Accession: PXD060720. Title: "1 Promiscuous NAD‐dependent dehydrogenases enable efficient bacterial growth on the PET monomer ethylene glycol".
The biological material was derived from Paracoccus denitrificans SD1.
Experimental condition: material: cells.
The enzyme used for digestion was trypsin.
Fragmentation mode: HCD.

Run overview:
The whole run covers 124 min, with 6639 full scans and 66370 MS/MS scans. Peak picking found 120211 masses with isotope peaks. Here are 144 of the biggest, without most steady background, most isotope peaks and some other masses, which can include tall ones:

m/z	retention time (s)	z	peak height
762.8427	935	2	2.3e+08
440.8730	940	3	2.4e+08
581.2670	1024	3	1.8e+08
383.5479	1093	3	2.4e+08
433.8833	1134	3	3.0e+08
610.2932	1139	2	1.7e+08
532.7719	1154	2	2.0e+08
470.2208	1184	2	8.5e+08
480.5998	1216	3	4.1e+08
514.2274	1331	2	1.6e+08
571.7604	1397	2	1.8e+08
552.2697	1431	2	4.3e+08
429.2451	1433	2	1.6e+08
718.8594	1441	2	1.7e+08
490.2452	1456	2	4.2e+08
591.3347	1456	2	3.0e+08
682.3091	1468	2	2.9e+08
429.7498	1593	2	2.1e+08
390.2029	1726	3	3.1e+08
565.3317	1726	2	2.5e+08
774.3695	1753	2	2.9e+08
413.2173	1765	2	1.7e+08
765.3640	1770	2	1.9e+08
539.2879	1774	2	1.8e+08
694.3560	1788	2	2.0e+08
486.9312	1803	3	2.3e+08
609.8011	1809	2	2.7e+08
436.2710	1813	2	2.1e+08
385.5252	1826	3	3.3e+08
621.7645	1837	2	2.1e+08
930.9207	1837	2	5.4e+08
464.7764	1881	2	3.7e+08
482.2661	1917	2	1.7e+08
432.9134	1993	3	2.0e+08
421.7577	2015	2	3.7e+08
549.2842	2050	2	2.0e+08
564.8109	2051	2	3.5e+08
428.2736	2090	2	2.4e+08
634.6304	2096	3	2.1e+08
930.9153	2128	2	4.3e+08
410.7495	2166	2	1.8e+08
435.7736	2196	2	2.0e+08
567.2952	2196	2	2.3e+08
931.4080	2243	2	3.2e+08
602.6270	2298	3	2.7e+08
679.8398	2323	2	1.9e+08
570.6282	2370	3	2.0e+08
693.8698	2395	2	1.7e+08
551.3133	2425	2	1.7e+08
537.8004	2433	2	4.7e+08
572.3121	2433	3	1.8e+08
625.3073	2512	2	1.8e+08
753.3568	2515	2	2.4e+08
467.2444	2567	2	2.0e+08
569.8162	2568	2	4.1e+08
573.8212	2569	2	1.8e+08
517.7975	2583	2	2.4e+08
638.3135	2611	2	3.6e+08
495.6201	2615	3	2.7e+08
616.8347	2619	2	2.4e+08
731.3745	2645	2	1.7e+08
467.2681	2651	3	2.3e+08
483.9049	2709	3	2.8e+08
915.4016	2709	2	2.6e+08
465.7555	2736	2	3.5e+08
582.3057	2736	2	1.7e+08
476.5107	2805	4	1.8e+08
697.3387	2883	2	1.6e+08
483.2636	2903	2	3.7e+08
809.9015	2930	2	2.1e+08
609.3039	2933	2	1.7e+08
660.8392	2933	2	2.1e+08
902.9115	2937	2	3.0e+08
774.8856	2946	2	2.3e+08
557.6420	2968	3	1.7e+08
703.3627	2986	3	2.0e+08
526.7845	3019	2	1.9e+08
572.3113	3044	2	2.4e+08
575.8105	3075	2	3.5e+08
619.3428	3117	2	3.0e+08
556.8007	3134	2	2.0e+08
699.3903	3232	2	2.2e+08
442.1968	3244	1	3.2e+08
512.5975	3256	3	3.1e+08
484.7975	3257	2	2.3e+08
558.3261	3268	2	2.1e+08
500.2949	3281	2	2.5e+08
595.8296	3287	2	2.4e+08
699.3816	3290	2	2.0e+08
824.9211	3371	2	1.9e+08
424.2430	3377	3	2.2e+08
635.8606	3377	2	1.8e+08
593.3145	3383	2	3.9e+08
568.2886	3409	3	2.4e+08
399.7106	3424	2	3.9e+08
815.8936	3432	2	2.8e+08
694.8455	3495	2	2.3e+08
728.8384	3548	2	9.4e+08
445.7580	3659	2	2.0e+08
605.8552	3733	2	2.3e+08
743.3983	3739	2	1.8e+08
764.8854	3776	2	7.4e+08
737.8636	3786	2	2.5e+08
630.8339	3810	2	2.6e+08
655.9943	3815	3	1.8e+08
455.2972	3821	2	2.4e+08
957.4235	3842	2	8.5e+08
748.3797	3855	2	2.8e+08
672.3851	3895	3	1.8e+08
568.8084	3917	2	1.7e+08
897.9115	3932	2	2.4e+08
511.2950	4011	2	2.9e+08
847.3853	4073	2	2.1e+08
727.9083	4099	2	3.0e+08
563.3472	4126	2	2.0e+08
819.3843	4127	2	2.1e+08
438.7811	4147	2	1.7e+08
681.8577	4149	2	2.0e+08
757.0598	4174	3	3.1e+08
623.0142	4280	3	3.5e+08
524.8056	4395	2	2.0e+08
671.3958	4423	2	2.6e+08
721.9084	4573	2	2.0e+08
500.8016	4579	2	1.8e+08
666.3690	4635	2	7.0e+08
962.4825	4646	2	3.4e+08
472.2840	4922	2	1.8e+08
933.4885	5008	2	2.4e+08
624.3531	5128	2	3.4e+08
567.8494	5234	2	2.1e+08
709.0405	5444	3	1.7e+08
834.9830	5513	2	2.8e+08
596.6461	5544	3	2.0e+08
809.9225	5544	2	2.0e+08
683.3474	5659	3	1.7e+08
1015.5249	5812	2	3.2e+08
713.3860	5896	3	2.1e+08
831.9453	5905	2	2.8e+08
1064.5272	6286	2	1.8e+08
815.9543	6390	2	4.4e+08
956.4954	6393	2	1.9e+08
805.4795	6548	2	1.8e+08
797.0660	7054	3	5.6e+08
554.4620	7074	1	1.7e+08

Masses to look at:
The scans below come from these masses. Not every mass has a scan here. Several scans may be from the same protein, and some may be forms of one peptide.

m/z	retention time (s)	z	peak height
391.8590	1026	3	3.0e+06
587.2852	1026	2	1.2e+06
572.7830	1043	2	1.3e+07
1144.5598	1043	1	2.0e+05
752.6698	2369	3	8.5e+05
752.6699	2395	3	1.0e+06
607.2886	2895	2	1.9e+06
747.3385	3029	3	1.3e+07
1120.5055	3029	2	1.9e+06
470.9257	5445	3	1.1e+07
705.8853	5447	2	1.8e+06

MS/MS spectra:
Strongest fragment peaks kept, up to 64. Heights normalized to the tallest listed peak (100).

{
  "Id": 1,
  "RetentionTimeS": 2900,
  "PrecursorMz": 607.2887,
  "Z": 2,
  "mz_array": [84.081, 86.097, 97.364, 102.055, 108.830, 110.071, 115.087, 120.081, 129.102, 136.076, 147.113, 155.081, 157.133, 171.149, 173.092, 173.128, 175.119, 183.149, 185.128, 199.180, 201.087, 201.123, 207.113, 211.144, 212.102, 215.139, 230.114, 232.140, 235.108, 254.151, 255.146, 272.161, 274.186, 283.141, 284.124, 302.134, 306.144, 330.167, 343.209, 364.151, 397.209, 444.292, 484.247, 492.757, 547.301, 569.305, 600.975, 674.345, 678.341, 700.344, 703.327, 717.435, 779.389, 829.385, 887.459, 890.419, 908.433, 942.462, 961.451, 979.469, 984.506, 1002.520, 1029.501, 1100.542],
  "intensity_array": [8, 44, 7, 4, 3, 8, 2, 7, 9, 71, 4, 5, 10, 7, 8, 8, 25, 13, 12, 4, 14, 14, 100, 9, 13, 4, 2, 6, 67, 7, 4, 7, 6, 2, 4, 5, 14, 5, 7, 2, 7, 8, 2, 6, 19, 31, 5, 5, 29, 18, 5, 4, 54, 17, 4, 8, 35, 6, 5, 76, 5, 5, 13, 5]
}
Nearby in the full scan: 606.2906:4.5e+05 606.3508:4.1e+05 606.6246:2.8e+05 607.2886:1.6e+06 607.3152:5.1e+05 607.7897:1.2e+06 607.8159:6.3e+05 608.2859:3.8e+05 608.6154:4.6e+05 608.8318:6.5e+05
Rank 1: AYAETMCGIVR
Posterior probability: 0.90
Identified fragments:
a2	207.11
y9	979.47
immonium Y	136.08
b2	235.11
y7	779.39
immonium L/I	86.10
y8	908.43
y6	678.34
y1	175.12
y5	547.30
b3	306.14
int. AE	201.09
int. AE-CO	173.09
y4	444.29
y8-H2O	890.42
y2	274.19
y9-H2O	961.45
int. AET	302.13
immonium E	102.06
int. AET-H2O	284.12
int. YAE	364.15

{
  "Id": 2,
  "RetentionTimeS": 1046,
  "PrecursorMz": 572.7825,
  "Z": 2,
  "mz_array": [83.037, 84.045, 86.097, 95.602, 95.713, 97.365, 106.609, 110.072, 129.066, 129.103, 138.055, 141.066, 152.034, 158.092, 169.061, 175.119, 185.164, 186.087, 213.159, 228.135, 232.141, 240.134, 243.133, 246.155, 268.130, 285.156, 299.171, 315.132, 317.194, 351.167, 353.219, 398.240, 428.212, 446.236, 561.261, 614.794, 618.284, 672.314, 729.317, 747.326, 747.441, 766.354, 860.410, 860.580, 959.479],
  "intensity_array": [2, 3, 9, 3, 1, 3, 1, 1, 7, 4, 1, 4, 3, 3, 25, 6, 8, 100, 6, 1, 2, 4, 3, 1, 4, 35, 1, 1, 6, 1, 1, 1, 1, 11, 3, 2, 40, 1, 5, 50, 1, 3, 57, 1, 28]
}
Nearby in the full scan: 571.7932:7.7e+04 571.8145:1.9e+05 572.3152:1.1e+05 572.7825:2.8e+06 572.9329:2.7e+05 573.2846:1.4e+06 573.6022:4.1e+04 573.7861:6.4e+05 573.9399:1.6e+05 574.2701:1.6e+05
Rank 1: GQVLEGDEAAR
Posterior probability: 0.99
Identified fragments:
b2	186.09
y8	860.41
y7	747.33
y6	618.28
b3	285.16
y9	959.48
b2-NH3	169.06
y4	446.24
immonium L/I	86.10
int. VL-CO	185.16
int. VL	213.16
y1	175.12
y3	317.19
y7-H2O	729.32
b3-NH3	268.13
y5	561.26
a2	158.09
immonium E-H2O	84.05
int. LE	243.13
y2	246.16
b4	398.24
int. QV	228.14

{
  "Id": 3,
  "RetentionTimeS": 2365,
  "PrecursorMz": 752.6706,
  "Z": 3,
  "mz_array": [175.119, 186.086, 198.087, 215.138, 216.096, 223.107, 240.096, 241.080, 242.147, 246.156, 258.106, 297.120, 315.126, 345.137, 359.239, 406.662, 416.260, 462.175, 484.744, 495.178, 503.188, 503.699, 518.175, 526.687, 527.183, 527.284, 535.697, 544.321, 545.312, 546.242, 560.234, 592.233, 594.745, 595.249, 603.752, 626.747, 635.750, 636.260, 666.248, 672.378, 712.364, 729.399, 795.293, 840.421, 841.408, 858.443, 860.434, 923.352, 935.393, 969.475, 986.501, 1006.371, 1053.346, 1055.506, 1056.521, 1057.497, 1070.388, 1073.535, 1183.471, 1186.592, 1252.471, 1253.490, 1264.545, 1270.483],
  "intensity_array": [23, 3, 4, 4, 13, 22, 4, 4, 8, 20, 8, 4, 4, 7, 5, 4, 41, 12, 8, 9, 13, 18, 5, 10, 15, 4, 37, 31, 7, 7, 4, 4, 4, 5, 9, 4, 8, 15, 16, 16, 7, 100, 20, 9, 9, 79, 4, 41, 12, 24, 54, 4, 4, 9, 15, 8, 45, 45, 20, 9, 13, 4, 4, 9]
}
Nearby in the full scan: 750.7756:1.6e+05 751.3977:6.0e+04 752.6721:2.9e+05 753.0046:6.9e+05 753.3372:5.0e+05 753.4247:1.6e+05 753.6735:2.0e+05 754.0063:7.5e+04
Rank 1: SYDHYEQM[+15.9949]LSQEGQQGLAR
Posterior probability: 0.99
Identified fragments:
y7	729.40
y8	858.44
y9	986.50
b8	1070.39
y10	1073.54
b7	923.35
y4	416.26
b8++	535.70
y5	544.32
y9-NH3	969.48
y1	175.12
a2	223.11
y2	246.16
b9	1183.47
b6	795.29
y6	672.38
b5	666.25
b8-NH3++	527.18
b4	503.19
int. SQ	216.10
b7++	462.18
b8-H2O++	526.69
y8-NH3	841.41
b10++	635.75
int. GLA	242.15
int. EQ	258.11
y9-H2O++	484.74
int. SQE	345.14
y3	359.24
int. EQ-H2O	240.10
b10-H2O++	626.75
int. SQ-H2O	198.09
b9++	592.23
int. GQ	186.09

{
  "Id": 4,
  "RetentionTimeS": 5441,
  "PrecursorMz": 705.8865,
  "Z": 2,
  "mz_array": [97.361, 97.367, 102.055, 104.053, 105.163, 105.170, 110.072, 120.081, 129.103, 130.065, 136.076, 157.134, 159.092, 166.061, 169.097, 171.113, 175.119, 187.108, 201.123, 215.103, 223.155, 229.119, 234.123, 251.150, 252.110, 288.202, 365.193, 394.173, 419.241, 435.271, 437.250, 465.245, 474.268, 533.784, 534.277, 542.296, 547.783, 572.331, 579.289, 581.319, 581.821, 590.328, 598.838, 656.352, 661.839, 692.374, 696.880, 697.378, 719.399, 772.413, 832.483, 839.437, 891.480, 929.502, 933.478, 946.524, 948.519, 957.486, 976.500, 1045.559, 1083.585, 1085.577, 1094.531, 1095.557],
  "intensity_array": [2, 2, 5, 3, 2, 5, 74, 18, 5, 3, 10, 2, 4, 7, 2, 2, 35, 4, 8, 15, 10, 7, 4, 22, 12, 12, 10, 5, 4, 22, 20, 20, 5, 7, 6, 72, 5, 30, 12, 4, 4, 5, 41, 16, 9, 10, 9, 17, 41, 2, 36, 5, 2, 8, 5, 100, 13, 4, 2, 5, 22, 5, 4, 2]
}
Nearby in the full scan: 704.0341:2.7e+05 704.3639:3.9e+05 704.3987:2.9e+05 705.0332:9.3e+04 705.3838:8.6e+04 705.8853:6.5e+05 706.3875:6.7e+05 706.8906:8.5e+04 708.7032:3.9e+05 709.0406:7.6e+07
Rank 1: VDLHNLFHFLR
Posterior probability: 0.99
Identified fragments:
y7	946.52
immonium H	110.07
y8++	542.30
y9++	598.84
y5	719.40
y6	832.48
y1	175.12
y4	572.33
int. LH	251.15
y8	1083.59
y3	435.27
a4	437.25
b4	465.25
immonium F	120.08
p-NH3++	697.38
y10++	656.35
b2	215.10
y2	288.20
b5	579.29
int. HN	252.11
int. LH-CO	223.16
int. LHN	365.19
b6	692.37
p-H2O++	696.88
int. DL-CO	201.12
y7-NH3	929.50
y8-NH3++	533.78
int. DL	229.12
y9-NH3++	590.33
b7	839.44
a2	187.11
b8	976.50

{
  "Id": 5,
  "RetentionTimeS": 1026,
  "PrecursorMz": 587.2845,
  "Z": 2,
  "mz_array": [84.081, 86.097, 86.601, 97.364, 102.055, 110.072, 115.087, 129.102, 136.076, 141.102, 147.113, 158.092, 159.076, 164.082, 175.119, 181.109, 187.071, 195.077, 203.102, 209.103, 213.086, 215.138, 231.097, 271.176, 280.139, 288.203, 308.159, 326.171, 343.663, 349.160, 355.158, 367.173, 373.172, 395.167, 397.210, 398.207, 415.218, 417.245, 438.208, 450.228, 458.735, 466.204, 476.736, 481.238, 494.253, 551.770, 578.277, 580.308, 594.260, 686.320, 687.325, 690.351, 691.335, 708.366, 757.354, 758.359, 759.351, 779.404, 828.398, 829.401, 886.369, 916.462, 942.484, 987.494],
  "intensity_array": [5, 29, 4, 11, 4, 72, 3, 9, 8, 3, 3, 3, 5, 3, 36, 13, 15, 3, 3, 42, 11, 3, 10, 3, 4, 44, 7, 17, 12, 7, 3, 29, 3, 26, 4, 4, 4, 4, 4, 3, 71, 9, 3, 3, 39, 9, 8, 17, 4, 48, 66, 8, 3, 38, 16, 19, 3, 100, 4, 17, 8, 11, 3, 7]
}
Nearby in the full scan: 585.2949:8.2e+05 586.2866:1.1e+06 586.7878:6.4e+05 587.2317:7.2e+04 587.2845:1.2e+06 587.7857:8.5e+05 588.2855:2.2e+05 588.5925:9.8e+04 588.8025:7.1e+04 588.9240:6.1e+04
Rank 1: ADAHAQYEIR
Posterior probability: 0.99
Identified fragments:
y6	779.40
immonium H	110.07
y7++	458.74
y2	288.20
int. AH	209.10
y8++	494.25
y5	708.37
y1	175.12
immonium L/I	86.10
a4	367.17
b4	395.17
y4	580.31
b2	187.07
int. AH-CO	181.11
y7	916.46
y9++	551.77
b5	466.20
y5-H2O	690.35
b8	886.37
p-H2O++	578.28
immonium Y	136.08
y8	987.49
a2	159.08
a5	438.21
immonium E	102.06
int. AHA	280.14
b6	594.26
y3	417.25
y1-NH3	158.09
y5-NH3	691.34
y2-NH3	271.18

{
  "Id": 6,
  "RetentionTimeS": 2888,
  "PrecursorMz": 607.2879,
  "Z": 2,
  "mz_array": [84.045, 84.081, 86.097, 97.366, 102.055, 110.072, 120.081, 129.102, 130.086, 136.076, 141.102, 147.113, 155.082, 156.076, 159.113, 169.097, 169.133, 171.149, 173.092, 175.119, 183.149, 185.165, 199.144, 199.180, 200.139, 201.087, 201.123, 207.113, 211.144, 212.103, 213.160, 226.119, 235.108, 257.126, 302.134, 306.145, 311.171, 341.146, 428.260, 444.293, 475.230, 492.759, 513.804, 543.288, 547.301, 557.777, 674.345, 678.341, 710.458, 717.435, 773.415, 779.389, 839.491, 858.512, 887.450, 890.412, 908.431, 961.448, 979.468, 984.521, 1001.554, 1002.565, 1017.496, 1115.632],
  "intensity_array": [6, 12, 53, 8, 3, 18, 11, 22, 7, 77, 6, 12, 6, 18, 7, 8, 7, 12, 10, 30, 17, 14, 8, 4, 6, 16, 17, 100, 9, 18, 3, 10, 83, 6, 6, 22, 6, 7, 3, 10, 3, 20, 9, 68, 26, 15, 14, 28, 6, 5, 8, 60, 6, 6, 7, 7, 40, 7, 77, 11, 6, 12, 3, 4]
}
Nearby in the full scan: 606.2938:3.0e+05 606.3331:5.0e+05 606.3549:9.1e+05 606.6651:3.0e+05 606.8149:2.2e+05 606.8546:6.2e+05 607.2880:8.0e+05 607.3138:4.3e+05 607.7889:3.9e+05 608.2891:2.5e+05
The same precursor as scan 1 and at about the same time. Recurring here: scan 1's b3, y1, y4, y5, y6, y7, y8 and y9.
Rank 1: AYAETMCGIVR
Posterior probability: 0.90
Identified fragments:
a2	207.11
b2	235.11
immonium Y	136.08
y9	979.47
y7	779.39
immonium L/I	86.10
y8	908.43
y1	175.12
y6	678.34
y5	547.30
b3	306.15
int. AE	201.09
int. IV-CO	185.17
y4	444.29
int. AE-CO	173.09
int. AET	302.13
immonium E-H2O	84.05
int. IV	213.16
immonium E	102.06

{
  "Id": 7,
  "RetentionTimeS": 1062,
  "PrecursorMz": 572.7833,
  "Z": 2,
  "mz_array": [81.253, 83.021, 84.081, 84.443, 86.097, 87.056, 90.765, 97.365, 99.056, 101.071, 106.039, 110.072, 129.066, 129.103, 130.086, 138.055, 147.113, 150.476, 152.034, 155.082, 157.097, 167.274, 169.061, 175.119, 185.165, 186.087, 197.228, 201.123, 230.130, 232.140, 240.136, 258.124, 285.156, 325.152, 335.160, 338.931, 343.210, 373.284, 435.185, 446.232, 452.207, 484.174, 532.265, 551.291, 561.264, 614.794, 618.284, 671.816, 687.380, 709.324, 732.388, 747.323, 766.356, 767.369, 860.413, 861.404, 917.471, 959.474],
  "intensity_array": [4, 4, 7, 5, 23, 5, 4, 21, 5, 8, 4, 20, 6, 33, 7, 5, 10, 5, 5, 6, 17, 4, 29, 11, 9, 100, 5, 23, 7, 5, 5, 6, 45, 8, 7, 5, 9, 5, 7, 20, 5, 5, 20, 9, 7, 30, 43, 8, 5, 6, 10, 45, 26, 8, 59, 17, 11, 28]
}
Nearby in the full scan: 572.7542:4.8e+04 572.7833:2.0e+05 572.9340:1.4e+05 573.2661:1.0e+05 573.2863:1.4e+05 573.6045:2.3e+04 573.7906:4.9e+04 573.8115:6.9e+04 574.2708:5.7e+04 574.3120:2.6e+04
The same precursor as scan 2 and at about the same time. Recurring here: scan 2's b3, y1, y4, y5, y6, y7, y8 and y9.
Rank 1: GQVLEGDEAAR
Posterior probability: 0.99
Identified fragments:
b2	186.09
y8	860.41
b3	285.16
y7	747.32
y6	618.28
b2-NH3	169.06
y9	959.47
immonium L/I	86.10
y4	446.23
y1	175.12
immonium Q	101.07
y5	561.26

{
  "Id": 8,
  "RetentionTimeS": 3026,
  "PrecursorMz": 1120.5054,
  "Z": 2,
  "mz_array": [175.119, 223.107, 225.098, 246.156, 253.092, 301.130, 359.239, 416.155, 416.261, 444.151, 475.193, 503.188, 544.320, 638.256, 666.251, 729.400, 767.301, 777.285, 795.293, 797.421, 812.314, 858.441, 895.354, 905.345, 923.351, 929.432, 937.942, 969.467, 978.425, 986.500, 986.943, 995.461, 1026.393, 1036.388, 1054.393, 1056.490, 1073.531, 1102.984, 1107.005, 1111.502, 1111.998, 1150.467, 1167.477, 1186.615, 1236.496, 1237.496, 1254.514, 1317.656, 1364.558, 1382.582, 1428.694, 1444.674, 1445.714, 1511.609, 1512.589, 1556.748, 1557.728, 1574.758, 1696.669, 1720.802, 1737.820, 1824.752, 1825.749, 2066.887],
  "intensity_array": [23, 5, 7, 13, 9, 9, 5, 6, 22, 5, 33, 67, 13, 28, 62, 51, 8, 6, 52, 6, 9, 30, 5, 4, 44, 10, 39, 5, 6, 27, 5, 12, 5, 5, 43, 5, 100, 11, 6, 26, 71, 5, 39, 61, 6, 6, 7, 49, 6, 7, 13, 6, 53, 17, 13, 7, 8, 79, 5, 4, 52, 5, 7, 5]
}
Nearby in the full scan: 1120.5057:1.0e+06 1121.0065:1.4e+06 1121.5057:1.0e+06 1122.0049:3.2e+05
Compared with scan 3, this peptide measures about 15.99 Da lighter. The peaks in common include that scan's y2, y3, y4, y5, y7, y8, y9 and y10. Moved by the same mass: that scan's b8 to 1054.39, b9 to 1167.48.
Rank 1: SYDHYEQMLSQEGQQGLAR
Posterior probability: 0.99
Identified fragments:
y10	1073.53
y14	1574.76
p-NH3++	1112.00
b4	503.19
b5	666.25
y11	1186.62
y13	1445.71
b6	795.29
y15	1737.82
y7	729.40
y12	1317.66
b7	923.35
b8	1054.39
y16++	937.94
b9	1167.48
a4	475.19
y8	858.44
a5	638.26
y9	986.50
p-H2O++	1111.50
y1	175.12
y4	416.26
b12	1511.61
y2	246.16
y13-NH3	1428.69
y5	544.32
y17++	995.46
y16-NH3++	929.43
int. HY	301.13
int. DH	253.09
y14-NH3	1557.73
a6	767.30
b10	1254.51
y14-H2O	1556.75
b15 isotope	1825.75
int. DH-CO	225.10
int. YDH	416.16
b6-H2O	777.29
b10-H2O isotope	1237.50
b10-H2O	1236.50
b11-H2O	1364.56
b15	1824.75
a8	1026.39
y17-NH3++	986.94
a7	895.35
a2	223.11
b8-H2O	1036.39
y3	359.24
y9-NH3	969.47
b7-H2O	905.35
y15-NH3	1720.80

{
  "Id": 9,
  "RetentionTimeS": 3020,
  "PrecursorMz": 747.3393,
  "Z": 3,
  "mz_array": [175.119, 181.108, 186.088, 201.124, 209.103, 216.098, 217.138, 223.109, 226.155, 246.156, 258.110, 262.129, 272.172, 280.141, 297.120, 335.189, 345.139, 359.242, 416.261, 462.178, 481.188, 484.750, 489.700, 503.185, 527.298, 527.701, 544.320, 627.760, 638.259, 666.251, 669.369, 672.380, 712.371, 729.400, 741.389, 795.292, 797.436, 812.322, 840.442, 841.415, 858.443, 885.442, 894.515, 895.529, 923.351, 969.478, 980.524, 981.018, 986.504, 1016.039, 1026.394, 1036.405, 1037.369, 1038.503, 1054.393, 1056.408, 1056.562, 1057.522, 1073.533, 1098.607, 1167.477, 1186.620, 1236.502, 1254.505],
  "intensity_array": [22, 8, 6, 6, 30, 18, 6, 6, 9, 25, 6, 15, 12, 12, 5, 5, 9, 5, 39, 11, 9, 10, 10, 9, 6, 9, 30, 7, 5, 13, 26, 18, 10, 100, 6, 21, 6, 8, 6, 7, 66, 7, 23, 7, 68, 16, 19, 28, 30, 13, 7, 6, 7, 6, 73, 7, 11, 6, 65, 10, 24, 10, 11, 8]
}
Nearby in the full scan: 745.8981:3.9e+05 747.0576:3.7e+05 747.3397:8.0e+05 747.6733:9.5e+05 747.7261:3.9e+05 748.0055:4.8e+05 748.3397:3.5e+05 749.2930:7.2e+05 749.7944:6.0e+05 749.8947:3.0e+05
The same neutral mass as scan 8, in a different charge state and at about the same time. Recurring here: scan 8's y3, y4, y5, y7, y8, y9, y10 and y11.
Rank 1: SYDHYEQMLSQEGQQGLAR
Posterior probability: 0.99
Identified fragments:
y7	729.40
b8	1054.39
b7	923.35
y8	858.44
y10	1073.53
y4	416.26
y5	544.32
y9	986.50
y2	246.16
b9	1167.48
y1	175.12
b6	795.29
int. SQ	216.10
y6	672.38
y9-NH3	969.48
b5	666.25
b10-H2O	1236.50
b7++	462.18
y7-NH3	712.37
y9-H2O++	484.75
y11	1186.62
b8++	527.70
b4	503.19
int. SQE	345.14
b10	1254.51
y8-NH3	841.42
a8	1026.39
b10++	627.76
b8-NH3	1037.37
int. GQ	186.09
y5-NH3	527.30
a2	223.11
y8-H2O	840.44
int. EQ	258.11
int. LS	201.12
y3	359.24
a5	638.26

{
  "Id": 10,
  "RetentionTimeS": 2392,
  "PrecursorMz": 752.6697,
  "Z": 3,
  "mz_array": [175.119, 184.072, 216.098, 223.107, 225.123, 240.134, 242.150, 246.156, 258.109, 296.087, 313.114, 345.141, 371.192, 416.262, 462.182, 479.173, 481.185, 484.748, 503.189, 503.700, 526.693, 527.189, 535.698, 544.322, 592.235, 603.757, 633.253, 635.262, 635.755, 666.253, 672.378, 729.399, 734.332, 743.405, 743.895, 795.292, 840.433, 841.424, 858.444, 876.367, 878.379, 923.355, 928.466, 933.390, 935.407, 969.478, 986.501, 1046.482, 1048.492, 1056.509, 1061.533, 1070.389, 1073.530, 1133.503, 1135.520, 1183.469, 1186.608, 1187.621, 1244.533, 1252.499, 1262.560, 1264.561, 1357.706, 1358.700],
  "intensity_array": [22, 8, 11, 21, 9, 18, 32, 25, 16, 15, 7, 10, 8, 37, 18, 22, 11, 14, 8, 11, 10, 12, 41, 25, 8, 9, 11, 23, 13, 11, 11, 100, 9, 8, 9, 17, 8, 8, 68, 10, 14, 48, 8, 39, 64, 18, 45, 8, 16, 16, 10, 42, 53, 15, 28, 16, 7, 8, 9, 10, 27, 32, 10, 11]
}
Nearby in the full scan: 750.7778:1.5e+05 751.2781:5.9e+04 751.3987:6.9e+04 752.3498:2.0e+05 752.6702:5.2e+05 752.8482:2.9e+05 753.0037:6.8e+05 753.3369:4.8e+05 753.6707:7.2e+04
The same precursor as scan 3 and at about the same time. The peaks in common include that scan's y2, y4, y5, y6, y7, y8, y9 and y10.
Rank 1: SYDHYEQM[+15.9949]LSQEGQQGLAR
Posterior probability: 0.99
Identified fragments:
y7	729.40
y8	858.44
y10	1073.53
b7	923.36
y9	986.50
b8	1070.39
b8++	535.70
y4	416.26
int. GLA	242.15
y5	544.32
y2	246.16
y1	175.12
a2	223.11
b7++	462.18
y9-NH3	969.48
b6	795.29
b9	1183.47
int. EQ	258.11
y10-NH3	1056.51
y9-H2O++	484.75
b10++	635.76
b8-NH3++	527.19
int. SQ	216.10
b5	666.25
y6	672.38
int. SQE	345.14
b10-H2O	1252.50
b8-H2O++	526.69
b4	503.19
y11 isotope	1187.62
y8-NH3	841.42
y8-H2O	840.43
b9++	592.24
y11	1186.61

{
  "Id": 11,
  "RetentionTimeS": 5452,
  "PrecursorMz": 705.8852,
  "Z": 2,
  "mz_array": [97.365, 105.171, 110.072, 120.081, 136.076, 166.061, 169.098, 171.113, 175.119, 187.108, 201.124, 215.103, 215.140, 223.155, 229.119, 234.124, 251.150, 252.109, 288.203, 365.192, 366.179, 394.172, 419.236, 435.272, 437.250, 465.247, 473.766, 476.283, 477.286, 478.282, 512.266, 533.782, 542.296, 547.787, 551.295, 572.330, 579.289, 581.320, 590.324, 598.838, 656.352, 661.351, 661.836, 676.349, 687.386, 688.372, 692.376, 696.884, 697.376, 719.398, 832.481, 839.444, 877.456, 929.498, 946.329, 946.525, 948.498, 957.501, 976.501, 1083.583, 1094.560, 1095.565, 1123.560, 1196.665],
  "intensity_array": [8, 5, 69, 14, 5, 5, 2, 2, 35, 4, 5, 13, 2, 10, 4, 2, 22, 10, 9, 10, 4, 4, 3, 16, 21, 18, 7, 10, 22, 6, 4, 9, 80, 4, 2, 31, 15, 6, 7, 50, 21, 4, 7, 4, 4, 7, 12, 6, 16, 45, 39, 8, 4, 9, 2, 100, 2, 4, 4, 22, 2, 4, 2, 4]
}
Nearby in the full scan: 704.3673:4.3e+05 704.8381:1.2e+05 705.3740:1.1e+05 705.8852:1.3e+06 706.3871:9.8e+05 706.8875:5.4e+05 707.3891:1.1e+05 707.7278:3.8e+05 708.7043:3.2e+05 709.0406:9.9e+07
Same precursor as scan 4 and at about the same time. Recurring here: scan 4's y4, y5, y6, y7, y8, y8++, y9++ and y10++.
Rank 1: VDLHNLFHFLR
Posterior probability: 0.99
Identified fragments:
y7	946.53
y8++	542.30
immonium H	110.07
y9++	598.84
y5	719.40
y6	832.48
y1	175.12
y4	572.33
y8	1083.58
int. LH	251.15
a4	437.25
y10++	656.35
b4	465.25
y3	435.27
p-NH3++	697.38
b5	579.29
immonium F	120.08
b2	215.10
b6	692.38
int. LHN	365.19
int. HN	252.11
int. LH-CO	223.16
y2	288.20
y8-NH3++	533.78
y7-NH3	929.50
b7	839.44
y9-NH3++	590.32
y7++	473.77
p-H2O++	696.88
int. DL-CO	201.12
a2	187.11
int. DLH	366.18
int. DL	229.12
y9	1196.67
b8	976.50
a5	551.30
b9	1123.56

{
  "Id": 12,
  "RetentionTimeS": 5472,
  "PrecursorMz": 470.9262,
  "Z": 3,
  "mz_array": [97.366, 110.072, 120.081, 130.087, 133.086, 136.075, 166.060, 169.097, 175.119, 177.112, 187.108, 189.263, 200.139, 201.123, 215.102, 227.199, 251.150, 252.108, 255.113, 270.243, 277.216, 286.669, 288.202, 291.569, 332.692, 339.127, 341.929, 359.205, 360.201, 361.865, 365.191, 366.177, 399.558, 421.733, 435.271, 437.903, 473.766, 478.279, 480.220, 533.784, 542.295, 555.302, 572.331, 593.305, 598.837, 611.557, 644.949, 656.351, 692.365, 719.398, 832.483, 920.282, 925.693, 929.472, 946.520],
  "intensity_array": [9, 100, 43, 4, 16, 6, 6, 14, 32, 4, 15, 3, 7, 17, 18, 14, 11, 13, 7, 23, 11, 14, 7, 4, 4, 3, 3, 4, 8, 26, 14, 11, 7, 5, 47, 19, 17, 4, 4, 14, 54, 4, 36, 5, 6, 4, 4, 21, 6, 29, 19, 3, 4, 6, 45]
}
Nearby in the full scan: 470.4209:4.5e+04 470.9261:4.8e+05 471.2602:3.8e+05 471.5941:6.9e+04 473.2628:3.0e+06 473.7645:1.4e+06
Same neutral mass as scan 11, in a different charge state and at about the same time. The peaks in common include scan 11's y4, y5, y6, y7, y7++, y8++, y9++ and y10++.
Rank 1: VDLHNLFHFLR
Posterior probability: 0.99
Identified fragments:
immonium H	110.07
y8++	542.30
y3	435.27
y7	946.52
immonium F	120.08
y4	572.33
y1	175.12
y5	719.40
y8+++	361.87
y10++	656.35
y6	832.48
y10+++	437.90
b2	215.10
y7++	473.77
a2	187.11
int. LHN	365.19
y4++	286.67
y8-NH3++	533.78
int. HN	252.11
int. DLH	366.18
int. LH	251.15
y5++	360.20
y9+++	399.56
y2	288.20
b6	692.37
y9++	598.84
int. LHNL	478.28
y4-NH3	555.30
int. DLHN	480.22

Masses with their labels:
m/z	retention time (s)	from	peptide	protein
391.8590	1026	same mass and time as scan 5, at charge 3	ADAHAQYEIR	thyX
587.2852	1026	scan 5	ADAHAQYEIR	thyX
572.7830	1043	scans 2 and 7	GQVLEGDEAAR	thyX
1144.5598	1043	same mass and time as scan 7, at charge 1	GQVLEGDEAAR	thyX
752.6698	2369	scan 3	SYDHYEQM[+15.9949]LSQEGQQGLAR	thyX
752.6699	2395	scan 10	SYDHYEQM[+15.9949]LSQEGQQGLAR	thyX
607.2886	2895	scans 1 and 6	AYAETMCGIVR	thyX
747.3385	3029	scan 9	SYDHYEQMLSQEGQQGLAR	thyX
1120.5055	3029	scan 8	SYDHYEQMLSQEGQQGLAR	thyX
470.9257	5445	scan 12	VDLHNLFHFLR	thyX
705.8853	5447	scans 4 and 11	VDLHNLFHFLR	thyX

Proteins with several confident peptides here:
- Scans 1, 2, 3, 4, 5, 6, 7, 8, 9, 10, 11 and 12: 5 peptides of Flavin-dependent thymidylate synthase (thyX, A1B0K1). These scans cover residues 161-171, 183-201, 220-230 and 233-253 of its 310 residues.